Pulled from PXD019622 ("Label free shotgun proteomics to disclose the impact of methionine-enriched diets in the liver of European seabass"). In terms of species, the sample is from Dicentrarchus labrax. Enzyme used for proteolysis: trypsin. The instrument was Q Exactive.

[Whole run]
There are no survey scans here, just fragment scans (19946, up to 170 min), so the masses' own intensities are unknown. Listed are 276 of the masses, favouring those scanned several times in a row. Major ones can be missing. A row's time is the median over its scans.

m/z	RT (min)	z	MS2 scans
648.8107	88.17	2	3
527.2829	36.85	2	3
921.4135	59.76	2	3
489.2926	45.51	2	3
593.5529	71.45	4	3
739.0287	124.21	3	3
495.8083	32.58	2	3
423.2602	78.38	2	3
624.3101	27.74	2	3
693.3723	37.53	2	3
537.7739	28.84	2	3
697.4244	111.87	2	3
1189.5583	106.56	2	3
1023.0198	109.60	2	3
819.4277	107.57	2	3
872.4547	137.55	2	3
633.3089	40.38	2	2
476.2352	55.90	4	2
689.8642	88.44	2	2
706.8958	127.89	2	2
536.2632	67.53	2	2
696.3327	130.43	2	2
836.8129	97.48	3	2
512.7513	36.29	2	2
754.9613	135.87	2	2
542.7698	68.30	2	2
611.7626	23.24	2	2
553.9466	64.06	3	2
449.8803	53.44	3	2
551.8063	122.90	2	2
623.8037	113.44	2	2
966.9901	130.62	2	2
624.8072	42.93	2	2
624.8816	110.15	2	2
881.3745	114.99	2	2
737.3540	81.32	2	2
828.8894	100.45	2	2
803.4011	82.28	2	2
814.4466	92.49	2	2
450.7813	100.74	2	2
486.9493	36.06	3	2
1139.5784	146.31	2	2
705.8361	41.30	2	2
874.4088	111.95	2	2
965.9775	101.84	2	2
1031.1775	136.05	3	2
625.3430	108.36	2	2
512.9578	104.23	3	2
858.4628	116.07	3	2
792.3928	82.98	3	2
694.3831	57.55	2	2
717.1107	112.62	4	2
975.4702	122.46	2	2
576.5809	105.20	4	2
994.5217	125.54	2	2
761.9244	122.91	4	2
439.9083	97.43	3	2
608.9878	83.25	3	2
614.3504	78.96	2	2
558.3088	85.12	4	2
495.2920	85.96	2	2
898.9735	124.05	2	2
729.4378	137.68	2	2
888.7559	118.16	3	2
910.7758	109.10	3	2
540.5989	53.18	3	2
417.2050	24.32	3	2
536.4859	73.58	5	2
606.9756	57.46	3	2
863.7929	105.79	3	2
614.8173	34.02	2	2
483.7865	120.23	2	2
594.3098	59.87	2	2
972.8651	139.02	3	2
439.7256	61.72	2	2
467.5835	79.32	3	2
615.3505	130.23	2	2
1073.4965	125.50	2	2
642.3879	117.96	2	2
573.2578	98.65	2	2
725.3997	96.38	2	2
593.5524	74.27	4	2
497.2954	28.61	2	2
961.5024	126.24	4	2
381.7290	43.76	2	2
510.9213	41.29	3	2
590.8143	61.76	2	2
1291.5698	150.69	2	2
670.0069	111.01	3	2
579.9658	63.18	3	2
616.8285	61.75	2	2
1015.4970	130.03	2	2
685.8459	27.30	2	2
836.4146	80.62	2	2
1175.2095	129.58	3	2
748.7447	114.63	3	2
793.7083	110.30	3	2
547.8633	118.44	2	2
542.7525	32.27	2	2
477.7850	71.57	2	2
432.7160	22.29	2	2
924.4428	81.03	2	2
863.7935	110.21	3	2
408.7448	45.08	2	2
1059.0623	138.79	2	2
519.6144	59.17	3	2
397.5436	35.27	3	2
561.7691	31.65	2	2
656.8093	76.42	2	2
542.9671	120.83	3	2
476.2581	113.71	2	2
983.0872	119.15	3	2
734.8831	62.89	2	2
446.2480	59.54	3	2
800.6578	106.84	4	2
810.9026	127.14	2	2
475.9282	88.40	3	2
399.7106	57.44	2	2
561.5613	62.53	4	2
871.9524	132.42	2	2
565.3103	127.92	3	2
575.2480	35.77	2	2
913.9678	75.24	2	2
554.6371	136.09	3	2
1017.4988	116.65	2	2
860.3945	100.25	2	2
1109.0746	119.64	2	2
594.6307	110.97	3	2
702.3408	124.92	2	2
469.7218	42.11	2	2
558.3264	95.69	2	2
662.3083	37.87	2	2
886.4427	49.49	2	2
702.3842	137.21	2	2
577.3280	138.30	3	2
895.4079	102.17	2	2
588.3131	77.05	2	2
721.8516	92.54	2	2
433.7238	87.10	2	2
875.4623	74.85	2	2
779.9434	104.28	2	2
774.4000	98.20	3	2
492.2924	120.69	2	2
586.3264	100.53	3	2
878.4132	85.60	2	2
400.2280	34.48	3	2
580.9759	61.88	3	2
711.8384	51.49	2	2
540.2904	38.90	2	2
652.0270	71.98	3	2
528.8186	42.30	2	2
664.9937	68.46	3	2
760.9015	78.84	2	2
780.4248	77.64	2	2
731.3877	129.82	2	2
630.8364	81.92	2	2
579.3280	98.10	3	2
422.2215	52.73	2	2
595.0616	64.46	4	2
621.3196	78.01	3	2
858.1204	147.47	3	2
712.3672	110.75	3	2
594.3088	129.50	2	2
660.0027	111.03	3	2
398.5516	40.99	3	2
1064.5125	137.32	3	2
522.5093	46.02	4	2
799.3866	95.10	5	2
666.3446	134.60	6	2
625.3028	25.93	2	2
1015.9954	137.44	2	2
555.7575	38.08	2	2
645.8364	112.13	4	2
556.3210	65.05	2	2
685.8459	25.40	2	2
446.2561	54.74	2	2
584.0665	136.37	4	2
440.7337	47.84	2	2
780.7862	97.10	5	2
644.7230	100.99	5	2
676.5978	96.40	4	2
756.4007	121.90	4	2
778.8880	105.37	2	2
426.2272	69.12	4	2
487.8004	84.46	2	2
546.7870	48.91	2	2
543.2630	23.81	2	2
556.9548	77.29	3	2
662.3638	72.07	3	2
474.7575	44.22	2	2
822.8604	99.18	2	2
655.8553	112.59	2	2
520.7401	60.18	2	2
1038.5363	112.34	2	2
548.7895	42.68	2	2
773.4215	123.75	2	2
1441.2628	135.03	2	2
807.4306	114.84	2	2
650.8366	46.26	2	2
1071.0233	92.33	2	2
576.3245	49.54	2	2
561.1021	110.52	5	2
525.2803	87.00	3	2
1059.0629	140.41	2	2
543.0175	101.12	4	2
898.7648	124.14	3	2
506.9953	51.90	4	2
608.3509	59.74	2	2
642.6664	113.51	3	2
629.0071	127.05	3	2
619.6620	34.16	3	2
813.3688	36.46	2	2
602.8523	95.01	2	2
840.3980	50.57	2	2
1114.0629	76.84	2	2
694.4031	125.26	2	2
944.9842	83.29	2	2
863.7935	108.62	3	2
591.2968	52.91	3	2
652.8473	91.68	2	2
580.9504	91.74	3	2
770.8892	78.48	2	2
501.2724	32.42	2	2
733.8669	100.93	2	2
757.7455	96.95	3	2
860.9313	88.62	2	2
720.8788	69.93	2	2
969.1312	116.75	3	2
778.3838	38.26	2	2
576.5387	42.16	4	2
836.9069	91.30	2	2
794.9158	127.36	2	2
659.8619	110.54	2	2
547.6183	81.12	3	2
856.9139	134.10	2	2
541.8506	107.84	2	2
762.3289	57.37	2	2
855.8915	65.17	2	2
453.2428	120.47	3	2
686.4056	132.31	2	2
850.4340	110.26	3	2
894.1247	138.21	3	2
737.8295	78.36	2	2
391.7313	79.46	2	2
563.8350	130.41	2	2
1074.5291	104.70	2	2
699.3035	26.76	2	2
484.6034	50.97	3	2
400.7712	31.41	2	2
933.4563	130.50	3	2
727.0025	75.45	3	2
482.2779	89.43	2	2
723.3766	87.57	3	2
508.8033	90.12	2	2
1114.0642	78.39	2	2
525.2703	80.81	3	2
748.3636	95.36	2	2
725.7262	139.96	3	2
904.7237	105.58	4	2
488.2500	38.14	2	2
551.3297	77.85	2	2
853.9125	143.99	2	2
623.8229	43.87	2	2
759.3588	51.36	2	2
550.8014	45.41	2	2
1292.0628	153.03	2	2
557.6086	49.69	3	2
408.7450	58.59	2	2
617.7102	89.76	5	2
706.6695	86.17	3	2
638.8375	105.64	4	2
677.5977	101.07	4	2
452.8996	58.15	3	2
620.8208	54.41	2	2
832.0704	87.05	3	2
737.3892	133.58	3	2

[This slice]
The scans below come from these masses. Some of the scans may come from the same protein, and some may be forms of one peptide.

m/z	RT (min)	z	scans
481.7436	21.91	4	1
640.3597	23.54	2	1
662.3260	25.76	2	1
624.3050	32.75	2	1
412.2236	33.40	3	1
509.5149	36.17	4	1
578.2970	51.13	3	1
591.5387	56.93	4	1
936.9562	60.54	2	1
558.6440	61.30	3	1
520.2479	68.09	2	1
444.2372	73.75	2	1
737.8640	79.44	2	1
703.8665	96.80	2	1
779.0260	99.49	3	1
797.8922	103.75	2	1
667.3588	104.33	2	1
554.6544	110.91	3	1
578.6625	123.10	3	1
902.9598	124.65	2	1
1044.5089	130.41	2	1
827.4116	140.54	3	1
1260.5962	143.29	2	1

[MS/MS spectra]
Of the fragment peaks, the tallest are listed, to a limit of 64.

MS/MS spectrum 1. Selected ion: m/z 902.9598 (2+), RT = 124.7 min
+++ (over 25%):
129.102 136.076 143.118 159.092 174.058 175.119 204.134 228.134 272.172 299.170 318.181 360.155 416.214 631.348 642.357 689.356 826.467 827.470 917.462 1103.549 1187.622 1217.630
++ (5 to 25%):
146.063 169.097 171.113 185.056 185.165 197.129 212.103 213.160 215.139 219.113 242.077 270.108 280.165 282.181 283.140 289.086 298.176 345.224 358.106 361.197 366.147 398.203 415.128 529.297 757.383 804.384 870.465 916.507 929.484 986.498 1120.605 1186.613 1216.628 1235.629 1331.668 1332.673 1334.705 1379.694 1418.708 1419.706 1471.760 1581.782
Annotated peaks: 204.134: y2 +GK, 416.214: y4 +PD, 529.297: y5 +L, 826.467: y8 +PVT, 171.113: b2 +GI, 318.181: b3 +F, 129.102: y1-H2O, 398.203: y4-H2O, 143.118: a2
Best hit: GIFASGSPFDPVTLPDGK
Reliability: 90%
Lower-ranked matches: n/a

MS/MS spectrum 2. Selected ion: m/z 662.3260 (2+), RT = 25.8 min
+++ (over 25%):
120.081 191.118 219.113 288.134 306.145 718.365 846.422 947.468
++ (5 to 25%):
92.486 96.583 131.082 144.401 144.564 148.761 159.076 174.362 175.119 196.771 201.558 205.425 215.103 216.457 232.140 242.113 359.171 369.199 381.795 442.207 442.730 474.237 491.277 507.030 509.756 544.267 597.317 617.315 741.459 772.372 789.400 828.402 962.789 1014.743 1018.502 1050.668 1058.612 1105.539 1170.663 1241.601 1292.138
Annotated peaks: 175.119: y1 +R, 232.140: y2 +G, 369.199: y3 +H, 617.315: y5 +TF, 718.365: y6 +T, 789.400: y7 +A, 846.422: y8 +G, 947.468: y9 +T, 474.237: y9++, 1018.502: y10 +A, 509.756: y10++, 1105.539: y11 +S, 219.113: b2 +FA, 306.145: b3 +S, 772.372: y7-NH3, 544.267: y11-H2O++, 288.134: b3-H2O, 359.171: b4-H2O, 191.118: a2, 131.082: int AS-CO, 159.076: int AS, 120.081: Imm-F
Best hit: FASATGATTFHGR
Reliability: 99%
Lower-ranked matches: n/a

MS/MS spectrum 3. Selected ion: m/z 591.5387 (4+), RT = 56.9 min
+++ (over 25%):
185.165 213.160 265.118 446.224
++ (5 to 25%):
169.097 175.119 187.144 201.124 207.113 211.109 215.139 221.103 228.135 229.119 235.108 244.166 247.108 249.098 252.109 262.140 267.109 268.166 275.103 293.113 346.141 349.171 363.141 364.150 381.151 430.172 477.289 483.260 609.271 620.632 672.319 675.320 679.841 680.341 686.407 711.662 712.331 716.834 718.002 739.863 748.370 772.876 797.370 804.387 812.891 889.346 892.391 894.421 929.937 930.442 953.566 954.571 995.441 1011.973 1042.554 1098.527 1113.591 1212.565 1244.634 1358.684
Annotated peaks: 262.140: y2 +DK, 349.171: y3 +S, 446.224: y4 +P, 672.319: y6 +PE, 1042.554: y9 +TLR, 1113.591: y10 +A, 1244.634: y11 +M, 1358.684: y12 +N, 679.841: y12++, 748.370: y13++ +H, 812.891: y14++ +E, 894.421: y15++ +Y, 929.937: y16++ +A, 213.160: b2 +IV, 739.863: y13-NH3++, 185.165: a2, 187.144: int TL-CO, 201.124: int VE-CO, 207.113: int YA-CO, 211.109: int VE-H2O, 215.139: int TL, 229.119: int VE, 235.108: int YA, 249.098: int EH-H2O, 252.109: int HN, 265.118: int EY-CO, 267.109: int EH, 275.103: int EY-H2O, 293.113: int EY, 346.141: int EYA-H2O, 363.141: int EHN-H2O, 364.150: int EYA, 381.151: int EHN, 430.172: int YEH, 680.341: y12++ 13C, 930.442: y16++ 13C
Best hit: IVEYAYEHNMATLRPEPSDK
Reliability: 99%
Lower-ranked matches: n/a

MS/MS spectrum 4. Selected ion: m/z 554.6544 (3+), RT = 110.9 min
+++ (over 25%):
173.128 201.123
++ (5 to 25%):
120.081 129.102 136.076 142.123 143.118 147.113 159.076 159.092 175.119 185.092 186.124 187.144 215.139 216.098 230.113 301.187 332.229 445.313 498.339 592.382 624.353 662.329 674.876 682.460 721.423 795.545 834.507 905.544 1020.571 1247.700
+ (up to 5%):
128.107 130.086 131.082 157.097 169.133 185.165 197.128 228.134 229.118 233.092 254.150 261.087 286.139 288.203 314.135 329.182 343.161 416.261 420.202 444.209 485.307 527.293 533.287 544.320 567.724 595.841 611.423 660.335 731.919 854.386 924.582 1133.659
Annotated peaks: 147.113: y1 +K, 332.229: y3 +GK, 445.313: y4 +I, 592.382: y5 +F, 721.423: y6 +E, 834.507: y7 +L, 905.544: y8 +A, 1020.571: y9 +D, 1133.659: y10 +L, 595.841: y11++ +G, 1247.700: y12 +G, 624.353: y12++, 674.876: y13++ +T, 201.123: b2 +TV, 129.102: y1-H2O, 130.086: y1-NH3, 173.128: a2, 131.082: int TG-CO, 159.076: int TG, 186.124: int GK, 187.144: int IT-CO, 197.128: int IT-H2O, 215.139: int IT, 216.098: int TGG, 228.134: int GGL, 229.118: int LD, 286.139: int GLD, 329.182: int ITGG, 343.161: int GGLD, 120.081: Imm-F
Best hit: TVITGGLDALEFIGKK
Reliability: 99%
Lower-ranked matches: n/a

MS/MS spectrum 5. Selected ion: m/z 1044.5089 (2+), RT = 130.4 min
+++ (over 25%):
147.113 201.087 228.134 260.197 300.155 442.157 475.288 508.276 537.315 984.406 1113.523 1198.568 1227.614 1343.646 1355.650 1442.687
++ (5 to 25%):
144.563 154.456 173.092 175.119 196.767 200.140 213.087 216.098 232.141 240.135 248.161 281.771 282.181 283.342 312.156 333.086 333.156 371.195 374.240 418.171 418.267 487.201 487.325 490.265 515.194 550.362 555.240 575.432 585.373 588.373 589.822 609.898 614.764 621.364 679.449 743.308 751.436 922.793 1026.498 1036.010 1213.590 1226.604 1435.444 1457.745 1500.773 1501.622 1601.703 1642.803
Annotated peaks: none made
Best hit: unassigned

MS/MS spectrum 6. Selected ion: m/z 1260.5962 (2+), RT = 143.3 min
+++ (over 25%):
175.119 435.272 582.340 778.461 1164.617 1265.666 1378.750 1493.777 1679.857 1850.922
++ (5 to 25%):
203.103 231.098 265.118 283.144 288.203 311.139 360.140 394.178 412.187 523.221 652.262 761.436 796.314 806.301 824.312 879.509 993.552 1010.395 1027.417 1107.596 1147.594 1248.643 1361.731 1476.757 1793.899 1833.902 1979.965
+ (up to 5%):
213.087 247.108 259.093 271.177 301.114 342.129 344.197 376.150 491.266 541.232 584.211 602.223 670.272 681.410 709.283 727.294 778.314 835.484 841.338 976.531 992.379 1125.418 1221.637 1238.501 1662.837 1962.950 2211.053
Annotated peaks: 175.119: y1 +R, 288.203: y2 +I, 435.272: y3 +F, 582.340: y4 +F, 681.410: y5 +V, 778.461: y6 +P, 879.509: y7 +T, 993.552: y8 +N, 1107.596: y9 +N, 1164.617: y10 +G, 1265.666: y11 +T, 1378.750: y12 +L, 1493.777: y13 +D, 1679.857: y14 +W, 1793.899: y15 +N, 1850.922: y16 +G, 1979.965: y17 +E, 311.139: b2 +FY, 412.187: b3 +T, 541.232: b4 +E, 670.272: b5 +E, 727.294: b6 +G, 841.338: b7 +N, 1027.417: b8 +W, 271.177: y2-NH3, 761.436: y6-NH3, 976.531: y8-NH3, 1147.594: y10-NH3, 1248.643: y11-NH3, 1361.731: y12-NH3, 1476.757: y13-NH3, 1662.837: y14-NH3, 1833.902: y16-NH3, 1962.950: y17-NH3, 394.178: b3-H2O, 523.221: b4-H2O, 652.262: b5-H2O, 709.283: b6-H2O, 824.312: b7-NH3, 1010.395: b8-NH3, 1125.418: b9-NH3, 1238.501: b10-NH3, 283.144: a2, 203.103: int TE-CO, 213.087: int TE-H2O, 231.098: int TE, 247.108: int YT-H2O, 259.093: int EE, 265.118: int YT, 301.114: int EGN, 342.129: int TEE-H2O, 344.197: int PVF, 360.140: int TEE, 491.266: int PVFF
Best hit: FYTEEGNWDLTGNNTPVFFIR
Reliability: 99%
Lower-ranked matches: n/a

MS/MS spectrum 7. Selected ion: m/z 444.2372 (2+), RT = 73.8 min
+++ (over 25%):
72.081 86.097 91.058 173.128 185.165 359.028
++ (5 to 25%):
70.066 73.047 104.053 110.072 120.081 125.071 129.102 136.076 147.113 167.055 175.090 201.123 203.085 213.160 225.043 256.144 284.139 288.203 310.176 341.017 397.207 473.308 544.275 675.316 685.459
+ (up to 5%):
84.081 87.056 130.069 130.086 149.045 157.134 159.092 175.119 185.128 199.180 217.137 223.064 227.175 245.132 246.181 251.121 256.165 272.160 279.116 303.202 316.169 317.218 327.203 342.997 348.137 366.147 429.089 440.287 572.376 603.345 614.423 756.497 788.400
Annotated peaks: 147.113: y1 +K, 310.176: y2 +Y, 397.207: y3 +S, 544.275: y4 +F, 675.316: y5 +M, 788.400: y6 +L, 213.160: b2 +VL, 129.102: y1-H2O, 130.086: y1-NH3, 185.165: a2, 348.137: int MFS-H2O, 366.147: int MFS, 72.081: Imm-V, 84.081: Imm-K-NH3, 86.097: Imm-L/I, 104.053: Imm-M, 120.081: Imm-F, 136.076: Imm-Y
Best hit: VLMFSYK
Reliability: 99%
Lower-ranked matches: n/a
Probable co-eluting peptide: MALVGLGVK, charge 2, m/z 444.27; its peaks: 203.085: b2, 246.181: y2, 303.202: y3, 316.169: b3, 473.308: y5, 572.376: y6, 685.459: y7, 756.497: y8

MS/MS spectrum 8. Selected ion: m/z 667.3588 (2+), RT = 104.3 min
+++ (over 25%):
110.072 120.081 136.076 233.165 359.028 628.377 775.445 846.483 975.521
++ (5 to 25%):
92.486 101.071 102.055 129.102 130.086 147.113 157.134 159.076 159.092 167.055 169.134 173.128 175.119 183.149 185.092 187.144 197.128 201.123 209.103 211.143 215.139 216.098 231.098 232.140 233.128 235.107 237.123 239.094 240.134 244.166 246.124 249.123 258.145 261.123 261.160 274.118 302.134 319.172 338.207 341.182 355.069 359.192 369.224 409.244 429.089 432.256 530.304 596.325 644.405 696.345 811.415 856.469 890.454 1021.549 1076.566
Annotated peaks: 175.119: y1 +R, 232.140: y2 +G, 319.172: y3 +S, 432.256: y4 +L, 628.377: y6 +PV, 775.445: y7 +F, 846.483: y8 +A, 975.521: y9 +E, 1076.566: y10 +T, 258.145: b3 +GSL, 359.192: b4 +T, 240.134: b3-H2O, 341.182: b4-H2O, 302.134: int TEA, 102.055: Imm-E, 120.081: Imm-F
Best hit: GSLTEAFPVLSGR
Reliability: 99%
Lower-ranked matches: n/a

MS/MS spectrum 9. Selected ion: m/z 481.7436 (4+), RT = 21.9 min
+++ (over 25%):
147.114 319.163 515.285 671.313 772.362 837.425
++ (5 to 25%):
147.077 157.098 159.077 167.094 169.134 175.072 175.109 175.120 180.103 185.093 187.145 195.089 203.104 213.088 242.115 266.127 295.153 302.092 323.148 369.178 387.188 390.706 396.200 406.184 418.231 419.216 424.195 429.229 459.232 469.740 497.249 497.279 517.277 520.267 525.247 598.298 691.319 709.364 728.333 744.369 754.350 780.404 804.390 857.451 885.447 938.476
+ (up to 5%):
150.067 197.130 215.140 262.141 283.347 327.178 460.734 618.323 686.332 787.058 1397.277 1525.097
Annotated peaks: 147.114: y1 +K, 262.141: y2 +D, 319.163: y3 +G, 418.231: y4 +V, 515.285: y5 +P, 709.364: y7 +GH, 780.404: y8 +A, 390.706: y8++, 837.425: y9 +G, 419.216: y9++, 938.476: y10 +T, 469.740: y10++, 520.267: y11++ +T, 175.072: b2 +SS, 459.232: b4 +QR, 671.313: b6 +PD, 772.362: b7 +T, 885.447: b8 +L, 497.279: y5-H2O, 460.734: y10-H2O++, 618.323: y13-H2O++, 754.350: b7-H2O, 147.077: a2, 744.369: a7, 857.451: a8, 157.098: int VG, 159.077: int TG, 167.094: int GH-CO, 169.134: int PV-CO, 175.109: int TT-CO, 185.093: int PD-CO, 187.145: int TL-CO, 195.089: int GH, 197.130: int PV, 203.104: int TT, 213.088: int PD, 215.140: int TL, 266.127: int AGH, 323.148: int GAGH, 369.178: int PVGD, 497.249: int QRPD
Best hit: SSQRPDTLTTGAGHPVGDK
Reliability: 99%
Lower-ranked matches: n/a

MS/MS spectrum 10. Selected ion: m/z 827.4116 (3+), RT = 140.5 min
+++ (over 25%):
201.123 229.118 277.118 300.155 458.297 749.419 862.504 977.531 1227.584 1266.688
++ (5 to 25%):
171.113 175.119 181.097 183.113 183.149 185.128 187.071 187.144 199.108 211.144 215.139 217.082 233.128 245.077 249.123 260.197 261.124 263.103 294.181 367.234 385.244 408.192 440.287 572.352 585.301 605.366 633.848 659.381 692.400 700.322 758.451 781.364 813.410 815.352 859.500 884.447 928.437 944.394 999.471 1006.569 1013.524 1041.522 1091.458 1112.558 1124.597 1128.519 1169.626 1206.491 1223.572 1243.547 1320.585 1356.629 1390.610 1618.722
Annotated peaks: 260.197: y2 +LK, 458.297: y4 +PT, 605.366: y5 +F, 692.400: y6 +S, 749.419: y7 +G, 862.504: y8 +I, 977.531: y9 +D, 1124.597: y10 +F, 229.118: b2 +LD, 300.155: b3 +A, 928.437: b8, 1041.522: b9 +L, 1112.558: b10 +A, 1227.584: b11 +D, 1356.629: b12 +E, 1618.722: b14 +FD, 440.287: y4-H2O, 294.181: y5-H2O++, 201.123: a2, 1013.524: a9, 171.113: int IG, 181.097: int PT-H2O, 185.128: int AI, 187.071: int DA, 187.144: int TL-CO, 199.108: int PT, 215.139: int TL, 217.082: int DE-CO, 245.077: int DE, 249.123: int EF-CO, 263.103: int FD, 277.118: int EF
Best hit: LDAIDDRELADEFDIGSFPTLK
Reliability: 99%
Lower-ranked matches: n/a

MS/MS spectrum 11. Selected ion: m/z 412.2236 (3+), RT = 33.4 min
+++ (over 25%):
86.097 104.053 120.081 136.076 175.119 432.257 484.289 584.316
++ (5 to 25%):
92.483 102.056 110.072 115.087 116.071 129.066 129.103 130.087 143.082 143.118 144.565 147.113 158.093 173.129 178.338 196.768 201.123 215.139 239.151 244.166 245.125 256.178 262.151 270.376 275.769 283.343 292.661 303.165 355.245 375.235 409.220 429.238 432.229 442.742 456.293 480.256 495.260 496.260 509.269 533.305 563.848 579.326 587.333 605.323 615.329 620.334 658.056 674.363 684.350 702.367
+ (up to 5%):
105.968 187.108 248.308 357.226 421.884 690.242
Annotated peaks: 175.119: y1 +R, 262.151: y2 +S, 375.235: y3 +L, 432.257: y4 +G, 533.305: y5 +T, 620.334: y6 +S, 256.178: b2 +VR, 355.245: b3 +V, 484.289: b4 +E, 615.329: b5 +M, 702.367: b6 +S, 158.093: y1-NH3, 245.125: y2-NH3, 357.226: y3-H2O, 239.151: b2-NH3, 684.350: b6-H2O, 456.293: a4, 587.333: a5, 674.363: a6, 173.129: int LS-CO, 201.123: int LS, 86.097: Imm-L/I, 102.056: Imm-E, 104.053: Imm-M
Best hit: VRVEMSTGLSR
Reliability: 99%
Lower-ranked matches: n/a

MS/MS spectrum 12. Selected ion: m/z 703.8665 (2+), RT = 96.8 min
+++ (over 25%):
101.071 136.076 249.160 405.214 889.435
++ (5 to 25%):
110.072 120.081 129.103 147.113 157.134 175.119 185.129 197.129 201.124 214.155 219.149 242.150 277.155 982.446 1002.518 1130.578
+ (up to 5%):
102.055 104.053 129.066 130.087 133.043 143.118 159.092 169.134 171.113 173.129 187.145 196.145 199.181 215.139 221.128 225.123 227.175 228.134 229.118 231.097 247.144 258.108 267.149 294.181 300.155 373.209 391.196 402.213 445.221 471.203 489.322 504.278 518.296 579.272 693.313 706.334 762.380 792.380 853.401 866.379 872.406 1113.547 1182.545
Annotated peaks: 175.119: y1 +R, 579.272: y4 +C(cam)PF, 693.313: y5 +N, 792.380: y6 +V, 889.435: y7 +P, 445.221: y7++, 1002.518: y8 +I, 1130.578: y9 +Q, 277.155: b2 +YL, 405.214: b3 +Q, 518.296: b4 +I, 402.213: y3-NH3, 872.406: y7-NH3, 1113.547: y9-NH3, 249.160: a2, 169.134: int PV-CO, 197.129: int PV, 214.155: int LQ-CO, 242.150: int LQ, 471.203: int PVNC(cam), 101.071: Imm-Q, 120.081: Imm-F, 133.043: Imm-C(cam), 136.076: Imm-Y
Best hit: YLQIPVNC(cam)PFR
Reliability: 99%
Lower-ranked matches: n/a

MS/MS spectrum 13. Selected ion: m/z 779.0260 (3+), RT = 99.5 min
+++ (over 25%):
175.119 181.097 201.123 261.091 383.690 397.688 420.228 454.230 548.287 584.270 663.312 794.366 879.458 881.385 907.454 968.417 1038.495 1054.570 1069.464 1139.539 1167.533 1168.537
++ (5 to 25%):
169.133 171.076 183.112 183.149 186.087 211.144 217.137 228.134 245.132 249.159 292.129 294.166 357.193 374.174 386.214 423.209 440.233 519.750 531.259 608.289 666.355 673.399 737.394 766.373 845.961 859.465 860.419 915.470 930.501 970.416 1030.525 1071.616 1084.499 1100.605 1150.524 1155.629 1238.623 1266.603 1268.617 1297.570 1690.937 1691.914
Annotated peaks: 420.228: y3 +C(cam)IK, 548.287: y4 +Q, 663.312: y5 +D, 881.385: y7 +SM, 968.417: y8 +S, 1069.464: y9 +T, 1168.537: y10 +V, 1297.570: y11 +E, 294.166: b2 +RH, 423.209: b3 +E, 608.289: b5 +QG, 794.366: b6 +W, 397.688: b6++, 907.454: b7 +L, 454.230: b7++, 1038.495: b8 +M, 519.750: b8++, 1167.533: b9 +E, 584.270: b9++, 1266.603: b10 +V, 531.259: y4-NH3, 766.373: a6, 879.458: a7, 1139.539: a9, 183.112: int VT-H2O, 186.087: int QG, 201.123: int VT, 217.137: int LM-CO, 245.132: int LM, 261.091: int ME, 357.193: int GWL, 374.174: int LME
Best hit: RHEQGWLMEVTSSMDQC(cam)IK
Reliability: 90%
Lower-ranked matches: RHEQGWLMEVTSMSDQC(cam)IK, probability 5%

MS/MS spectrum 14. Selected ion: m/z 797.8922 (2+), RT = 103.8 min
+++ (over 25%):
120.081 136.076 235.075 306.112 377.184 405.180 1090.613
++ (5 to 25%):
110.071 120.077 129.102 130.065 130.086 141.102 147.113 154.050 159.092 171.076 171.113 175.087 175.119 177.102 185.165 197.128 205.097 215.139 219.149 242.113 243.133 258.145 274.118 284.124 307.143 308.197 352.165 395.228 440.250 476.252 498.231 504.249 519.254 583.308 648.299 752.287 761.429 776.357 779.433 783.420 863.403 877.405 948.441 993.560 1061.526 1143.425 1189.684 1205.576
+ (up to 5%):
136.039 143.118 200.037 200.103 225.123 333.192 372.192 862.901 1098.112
Annotated peaks: 147.113: y1 +K, 333.192: y2 +W, 519.254: y4 +GE, 648.299: y5 +E, 776.357: y6 +Q, 877.405: y7 +T, 948.441: y8 +A, 1061.526: y9 +L, 1205.576: y11 +GS, 243.133: b2 +EL, 129.102: y1-H2O, 130.086: y1-NH3, 225.123: b2-H2O, 372.192: b3-H2O, 215.139: a2, 258.145: int GSL, 120.081: Imm-F, 159.092: Imm-W
Best hit: ELFGSLATQEGEWK
Reliability: 99%
Lower-ranked matches: n/a
Probable co-eluting peptide: SM(ox)AVVPPISLSTTFK, charge 2, m/z 797.43; its peaks: 235.075: b2, 306.112: b3, 395.228: y3, 405.180: b4, 504.249: b5, 583.308: y5, 783.420: y7, 993.560: y9, 1090.613: y10, 1189.684: y11

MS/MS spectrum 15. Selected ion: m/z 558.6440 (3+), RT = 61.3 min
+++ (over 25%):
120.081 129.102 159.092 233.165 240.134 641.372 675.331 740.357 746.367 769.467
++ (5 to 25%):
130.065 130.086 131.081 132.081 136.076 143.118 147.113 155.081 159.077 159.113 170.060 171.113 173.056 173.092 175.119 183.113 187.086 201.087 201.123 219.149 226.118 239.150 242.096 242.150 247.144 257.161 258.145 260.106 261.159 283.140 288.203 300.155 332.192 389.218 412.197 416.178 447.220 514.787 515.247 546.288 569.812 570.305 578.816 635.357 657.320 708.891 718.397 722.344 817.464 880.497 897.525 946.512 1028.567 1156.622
Annotated peaks: 175.119: y1 +R, 288.203: y2 +I, 641.372: y6, 769.467: y7 +K, 897.525: y8 +Q, 1028.567: y9 +M, 514.787: y9++, 1156.622: y10 +Q, 578.816: y10++, 635.357: y11++ +I, 708.891: y12++ +F, 159.077: b2 +AS, 258.145: b3 +V, 880.497: y8-NH3, 570.305: y10-NH3++, 240.134: b3-H2O, 131.081: a2, 283.140: int PNA, 389.218: int FIQ, 120.081: Imm-F
Best hit: ASVFIQMQKPNAAIR
Reliability: 99%
Lower-ranked matches: n/a

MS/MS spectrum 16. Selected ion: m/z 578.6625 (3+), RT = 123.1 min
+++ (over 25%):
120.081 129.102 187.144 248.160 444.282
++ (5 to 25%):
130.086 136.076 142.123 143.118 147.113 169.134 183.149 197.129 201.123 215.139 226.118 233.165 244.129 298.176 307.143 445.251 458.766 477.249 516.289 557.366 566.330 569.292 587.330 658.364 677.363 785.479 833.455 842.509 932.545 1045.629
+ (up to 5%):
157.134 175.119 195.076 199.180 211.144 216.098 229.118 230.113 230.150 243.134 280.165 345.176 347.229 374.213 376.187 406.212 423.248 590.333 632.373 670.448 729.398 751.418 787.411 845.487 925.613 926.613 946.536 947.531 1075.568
Annotated peaks: 175.119: y1 +R, 374.213: y4 +AAG, 445.251: y5 +A, 516.289: y6 +A, 587.330: y7 +A, 658.364: y8 +A, 729.398: y9 +A, 211.144: b2 +IP, 566.330: b6, 845.487: b9-H2O, 183.149: a2
Best hit: IPGALNPLSAAAAAAAAAGR
Reliability: 90%
Lower-ranked matches: n/a
Probable co-eluting peptide: TLETDKIFDLLPVTK, charge 3, m/z 578.33; its peaks: 147.113: y1, 215.139: b2, 248.160: y2, 347.229: y3, 444.282: y4, 557.366: y5, 670.448: y6, 785.479: y7, 932.545: y8, 1045.629: y9

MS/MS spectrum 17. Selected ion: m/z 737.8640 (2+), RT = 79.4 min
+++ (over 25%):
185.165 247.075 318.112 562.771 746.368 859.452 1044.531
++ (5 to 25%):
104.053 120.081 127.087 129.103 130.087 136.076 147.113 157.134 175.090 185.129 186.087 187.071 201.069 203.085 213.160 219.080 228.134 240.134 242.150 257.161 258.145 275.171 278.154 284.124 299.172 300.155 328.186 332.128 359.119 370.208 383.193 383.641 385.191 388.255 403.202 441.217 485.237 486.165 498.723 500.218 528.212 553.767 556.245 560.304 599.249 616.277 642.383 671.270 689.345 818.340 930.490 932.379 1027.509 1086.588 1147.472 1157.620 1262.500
Annotated peaks: 147.113: y1 +K, 275.171: y2 +Q, 388.255: y3 +L, 560.304: y5 +GD, 689.345: y6 +E, 746.368: y7 +G, 859.452: y8 +L, 930.490: y9 +A, 1044.531: y10 +N, 1157.620: y11 +I, 247.075: b2 +MD, 318.112: b3 +A, 616.277: b6 +INA, 129.103: y1-H2O, 130.087: y1-NH3, 257.161: y2-H2O, 258.145: y2-NH3, 1027.509: y10-NH3, 528.212: b5-NH3, 599.249: b6-NH3, 219.080: a2, 157.134: int AI-CO, 185.129: int AI, 186.087: int NA, 187.071: int DA, 228.134: int IN, 242.150: int LQ, 299.172: int AIN, 300.155: int DAI, 359.119: int GEGD, 370.208: int AINA, 104.053: Imm-M
Best hit: MDAINALGEGDLQK
Reliability: 99%
Lower-ranked matches: n/a
Probable co-eluting peptide: LVDSQNFDDYMK, charge 2, m/z 737.83; its peaks: 213.160: b2, 278.154: y2, 328.186: b3, 441.217: y3, 556.245: y4, 671.270: y5, 818.340: y6, 932.379: y7, 1147.472: y9, 1262.500: y10

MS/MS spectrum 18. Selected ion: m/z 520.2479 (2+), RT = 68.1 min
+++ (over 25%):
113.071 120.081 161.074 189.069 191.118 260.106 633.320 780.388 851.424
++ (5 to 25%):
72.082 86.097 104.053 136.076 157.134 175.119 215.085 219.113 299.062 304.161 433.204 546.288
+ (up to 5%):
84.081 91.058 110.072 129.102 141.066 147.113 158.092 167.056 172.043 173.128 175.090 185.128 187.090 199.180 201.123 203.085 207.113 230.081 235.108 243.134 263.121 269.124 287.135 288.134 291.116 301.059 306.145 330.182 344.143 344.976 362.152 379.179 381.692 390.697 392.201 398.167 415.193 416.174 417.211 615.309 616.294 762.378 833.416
Annotated peaks: 175.119: y1 +R, 304.161: y2 +E, 433.204: y3 +E, 546.288: y4 +L, 633.320: y5 +S, 780.388: y6 +F, 390.697: y6++, 851.424: y7 +A, 189.069: b2 +GM, 260.106: b3 +A, 158.092: y1-NH3, 287.135: y2-NH3, 415.193: y3-H2O, 416.174: y3-NH3, 615.309: y5-H2O, 616.294: y5-NH3, 762.378: y6-H2O, 381.692: y6-H2O++, 833.416: y7-H2O, 417.211: y7-H2O++, 161.074: a2, 173.128: int SL-CO, 175.090: int MA-CO, 191.118: int AF-CO, 201.123: int SL, 203.085: int MA, 207.113: int FS-CO, 219.113: int AF, 235.108: int FS, 243.134: int LE, 288.134: int AFS-H2O, 306.145: int AFS, 86.097: Imm-L/I, 104.053: Imm-M, 120.081: Imm-F
Best hit: GMAFSLEER
Reliability: 99%
Lower-ranked matches: n/a

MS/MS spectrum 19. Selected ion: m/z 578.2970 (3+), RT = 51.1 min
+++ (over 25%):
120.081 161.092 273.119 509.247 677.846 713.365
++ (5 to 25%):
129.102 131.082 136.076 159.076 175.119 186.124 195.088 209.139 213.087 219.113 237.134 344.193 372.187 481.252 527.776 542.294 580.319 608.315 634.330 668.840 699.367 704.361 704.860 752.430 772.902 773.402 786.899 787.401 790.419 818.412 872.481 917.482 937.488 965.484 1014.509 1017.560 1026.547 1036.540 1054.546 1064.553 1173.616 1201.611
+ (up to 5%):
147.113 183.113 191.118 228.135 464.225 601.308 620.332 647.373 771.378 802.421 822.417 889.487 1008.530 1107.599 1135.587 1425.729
Annotated peaks: 161.092: y2 +AA, 159.076: b2 +SA, 273.119: b3 +N, 372.187: b4 +V, 509.247: b5 +H, 608.315: b6 +V, 771.378: b7 +Y, 1014.509: b9 +SR, 634.330: b12++ +PGV, 677.846: b13++ +S, 1425.729: b14 +A, 713.365: b14++, 786.899: b15++ +F, 822.417: b16++ +A, 668.840: b13-H2O++, 704.361: b14-H2O++, 131.082: a2, 344.193: a4, 481.252: a5, 580.319: a6, 191.118: int AF-CO, 209.139: int VH-CO, 219.113: int AF, 237.134: int VH, 120.081: Imm-F, 136.076: Imm-Y, 704.860: b14-H2O++ 13C, 787.401: b15++ 13C
Best hit: SANVHVYSRPGVSAFAA
Reliability: 99%
Lower-ranked matches: n/a

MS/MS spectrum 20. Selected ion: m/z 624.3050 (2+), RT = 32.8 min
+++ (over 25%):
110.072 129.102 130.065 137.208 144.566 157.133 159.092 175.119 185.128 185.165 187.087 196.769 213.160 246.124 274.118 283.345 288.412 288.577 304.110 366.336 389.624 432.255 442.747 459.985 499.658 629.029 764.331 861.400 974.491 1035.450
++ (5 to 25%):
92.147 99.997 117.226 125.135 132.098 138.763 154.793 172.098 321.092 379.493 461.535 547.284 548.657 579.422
Annotated peaks: 175.119: y1 +R, 432.255: y3 +KE, 547.284: y4 +D, 861.400: y7 +NAE, 974.491: y8 +L, 274.118: b2 +SW, 246.124: a2, 159.092: Imm-W
Best hit: SWLNAEDKER
Reliability: 99%
Lower-ranked matches: n/a

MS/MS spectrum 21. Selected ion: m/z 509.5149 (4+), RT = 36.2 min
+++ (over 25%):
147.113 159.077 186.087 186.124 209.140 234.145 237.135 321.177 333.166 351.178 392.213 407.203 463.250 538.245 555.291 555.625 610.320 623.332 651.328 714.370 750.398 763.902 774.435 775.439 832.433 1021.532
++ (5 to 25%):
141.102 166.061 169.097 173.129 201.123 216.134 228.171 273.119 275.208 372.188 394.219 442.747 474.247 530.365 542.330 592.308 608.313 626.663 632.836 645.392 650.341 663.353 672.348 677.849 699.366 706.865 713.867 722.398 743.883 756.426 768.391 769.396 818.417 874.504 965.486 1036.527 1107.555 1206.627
Against scan 19, the neutral mass is about 302.16 Da heavier. Shared peaks include scan 19's b2, b3, b4, b6 and b13++. Shifted by that mass: scan 19's y2 to 463.250 (y5 here).
Annotated peaks: 147.113: y1 +K, 234.145: y2 +S, 321.177: y3 +S, 392.213: y4 +A, 463.250: y5 +A, 610.320: y6 +F, 768.391: y8 +SA, 1021.532: y11 +PGV, 632.836: y13++ +SR, 714.370: y14++ +Y, 763.902: y15++ +V, 832.433: y16++ +H, 555.291: y16+++, 159.077: b2 +SA, 273.119: b3 +N, 372.188: b4 +V, 608.313: b6 +HV, 677.849: b13++, 216.134: y2-H2O, 592.308: y6-H2O, 186.087: int AN, 209.140: int VH-CO, 237.135: int VH, 351.178: int NVH, 555.625: y16+++ 13C
Best hit: SANVHVYSRPGVSAFAASSK
Reliability: 99%
Lower-ranked matches: n/a
Probable co-eluting peptide: RYSMLVEDGVVKK, charge 3, m/z 508.61; its peaks: 275.208: y2, 407.203: b3, 530.365: y5, 538.245: b4, 645.392: y6, 651.328: b5, 750.398: b6, 774.435: y7

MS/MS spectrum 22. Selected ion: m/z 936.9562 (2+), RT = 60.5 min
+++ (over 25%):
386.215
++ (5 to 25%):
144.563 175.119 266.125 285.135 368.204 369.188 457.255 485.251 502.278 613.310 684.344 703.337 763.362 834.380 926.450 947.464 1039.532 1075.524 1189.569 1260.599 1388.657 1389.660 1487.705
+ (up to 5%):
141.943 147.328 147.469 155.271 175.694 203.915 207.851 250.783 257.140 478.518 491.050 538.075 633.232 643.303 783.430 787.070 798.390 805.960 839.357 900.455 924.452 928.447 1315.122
Annotated peaks: 175.119: y1 +R, 386.215: y3 +PN, 703.337: y6 +TTD, 834.380: y7 +M, 947.464: y8 +L, 1075.524: y9 +Q, 1189.569: y10 +N, 1260.599: y11 +A, 1388.657: y12 +Q, 763.362: y13++ +H, 485.251: b4, 613.310: b5 +Q, 684.344: b6 +A, 798.390: b7 +N, 926.450: b8 +Q, 1039.532: b9 +L, 1487.705: b13, 368.204: y3-H2O, 369.188: y3-NH3, 457.255: a4, 928.447: parent-NH3++, 257.140: int FH-CO, 266.125: int HQ, 285.135: int FH, 1389.660: y12 13C
Best hit: LSFHQANQLMTTDPNR
Reliability: 99%
Lower-ranked matches: n/a

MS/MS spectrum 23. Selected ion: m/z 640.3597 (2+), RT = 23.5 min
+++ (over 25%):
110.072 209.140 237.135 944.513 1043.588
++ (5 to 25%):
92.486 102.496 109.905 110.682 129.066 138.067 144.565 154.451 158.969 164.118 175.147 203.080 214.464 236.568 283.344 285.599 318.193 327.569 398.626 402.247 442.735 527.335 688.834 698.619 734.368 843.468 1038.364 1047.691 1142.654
Annotated peaks: 402.247: y3 +VQR, 843.468: y7, 944.513: y8 +T, 1043.588: y9 +V, 1142.654: y10 +V, 237.135: b2 +HV, 318.193: b3-H2O, 209.140: a2, 110.072: Imm-H
Best hit: HVVTNEVVVQR
Reliability: 99%
Lower-ranked matches: n/a

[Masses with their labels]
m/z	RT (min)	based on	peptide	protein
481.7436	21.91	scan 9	SSQRPDTLTTGAGHPVGDK	cat
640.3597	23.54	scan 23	HVVTNEVVVQR	gsna
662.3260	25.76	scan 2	FASATGATTFHGR	rpsa
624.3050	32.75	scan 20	SWLNAEDKER	Sulfotransferase (A0A8C4HRN8)
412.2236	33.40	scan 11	VRVEMSTGLSR	srsf7a
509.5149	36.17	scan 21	SANVHVYSRPGVSAFAASSK	cat
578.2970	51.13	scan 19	SANVHVYSRPGVSAFAA	cat
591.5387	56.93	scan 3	IVEYAYEHNMATLRPEPSDK	me1
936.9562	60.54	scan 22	LSFHQANQLMTTDPNR	Urocanate hydratase (A0A8C4FDF0)
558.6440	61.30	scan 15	ASVFIQMQKPNAAIR	st13
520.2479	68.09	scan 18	GMAFSLEER	me1
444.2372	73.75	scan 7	VLMFSYK	tpp2
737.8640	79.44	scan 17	MDAINALGEGDLQK	st13
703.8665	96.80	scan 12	YLQIPVNC(cam)PFR	cat
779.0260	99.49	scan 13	RHEQGWLMEVTSSMDQC(cam)IK	Urocanate hydratase (A0A8C4FDF0)
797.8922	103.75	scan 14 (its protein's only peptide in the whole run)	ELFGSLATQEGEWK	nop14 (rests on one peptide)
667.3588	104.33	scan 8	GSLTEAFPVLSGR	tpp2
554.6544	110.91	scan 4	TVITGGLDALEFIGKK	fam114a2
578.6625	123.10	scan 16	IPGALNPLSAAAAAAAAAGR	RRM domain-containing protein (A0A8C4E3B1)
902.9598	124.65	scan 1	GIFASGSPFDPVTLPDGK	me1
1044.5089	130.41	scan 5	unknown	-
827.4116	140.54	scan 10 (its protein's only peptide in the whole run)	LDAIDDRELADEFDIGSFPTLK	pdia2 (rests on one peptide)
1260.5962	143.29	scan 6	FYTEEGNWDLTGNNTPVFFIR	cat

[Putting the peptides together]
- Scans 1, 3 and 18: 3 peptides of Malic enzyme (me1, A0A8C4ECX1). These scans cover residues 44-52, 445-462 and 534-553 of its 588 residues.
- Scans 6, 9, 12, 19 and 21: 5 peptides of Catalase (cat, A0A8C4IF59). These scans cover residues 20-38, 136-156, 370-380 and 507-526 of its 527 residues.
- Scans 7 and 8: 2 peptides of Tripeptidyl-peptidase 2 (tpp2, A0A8C4GJ14). These scans cover residues 737-749 and 1229-1235 of its 1297 residues.
- Scans 13 and 22: 2 peptides of Urocanate hydratase (A0A8C4FDF0). These scans cover residues 412-430 and 491-506 of its 807 residues.
- Scans 15 and 17: 2 peptides of ST13 Hsp70 interacting protein (st13, A0A8C4EGS5). These scans cover residues 122-135 and 158-172 of its 356 residues.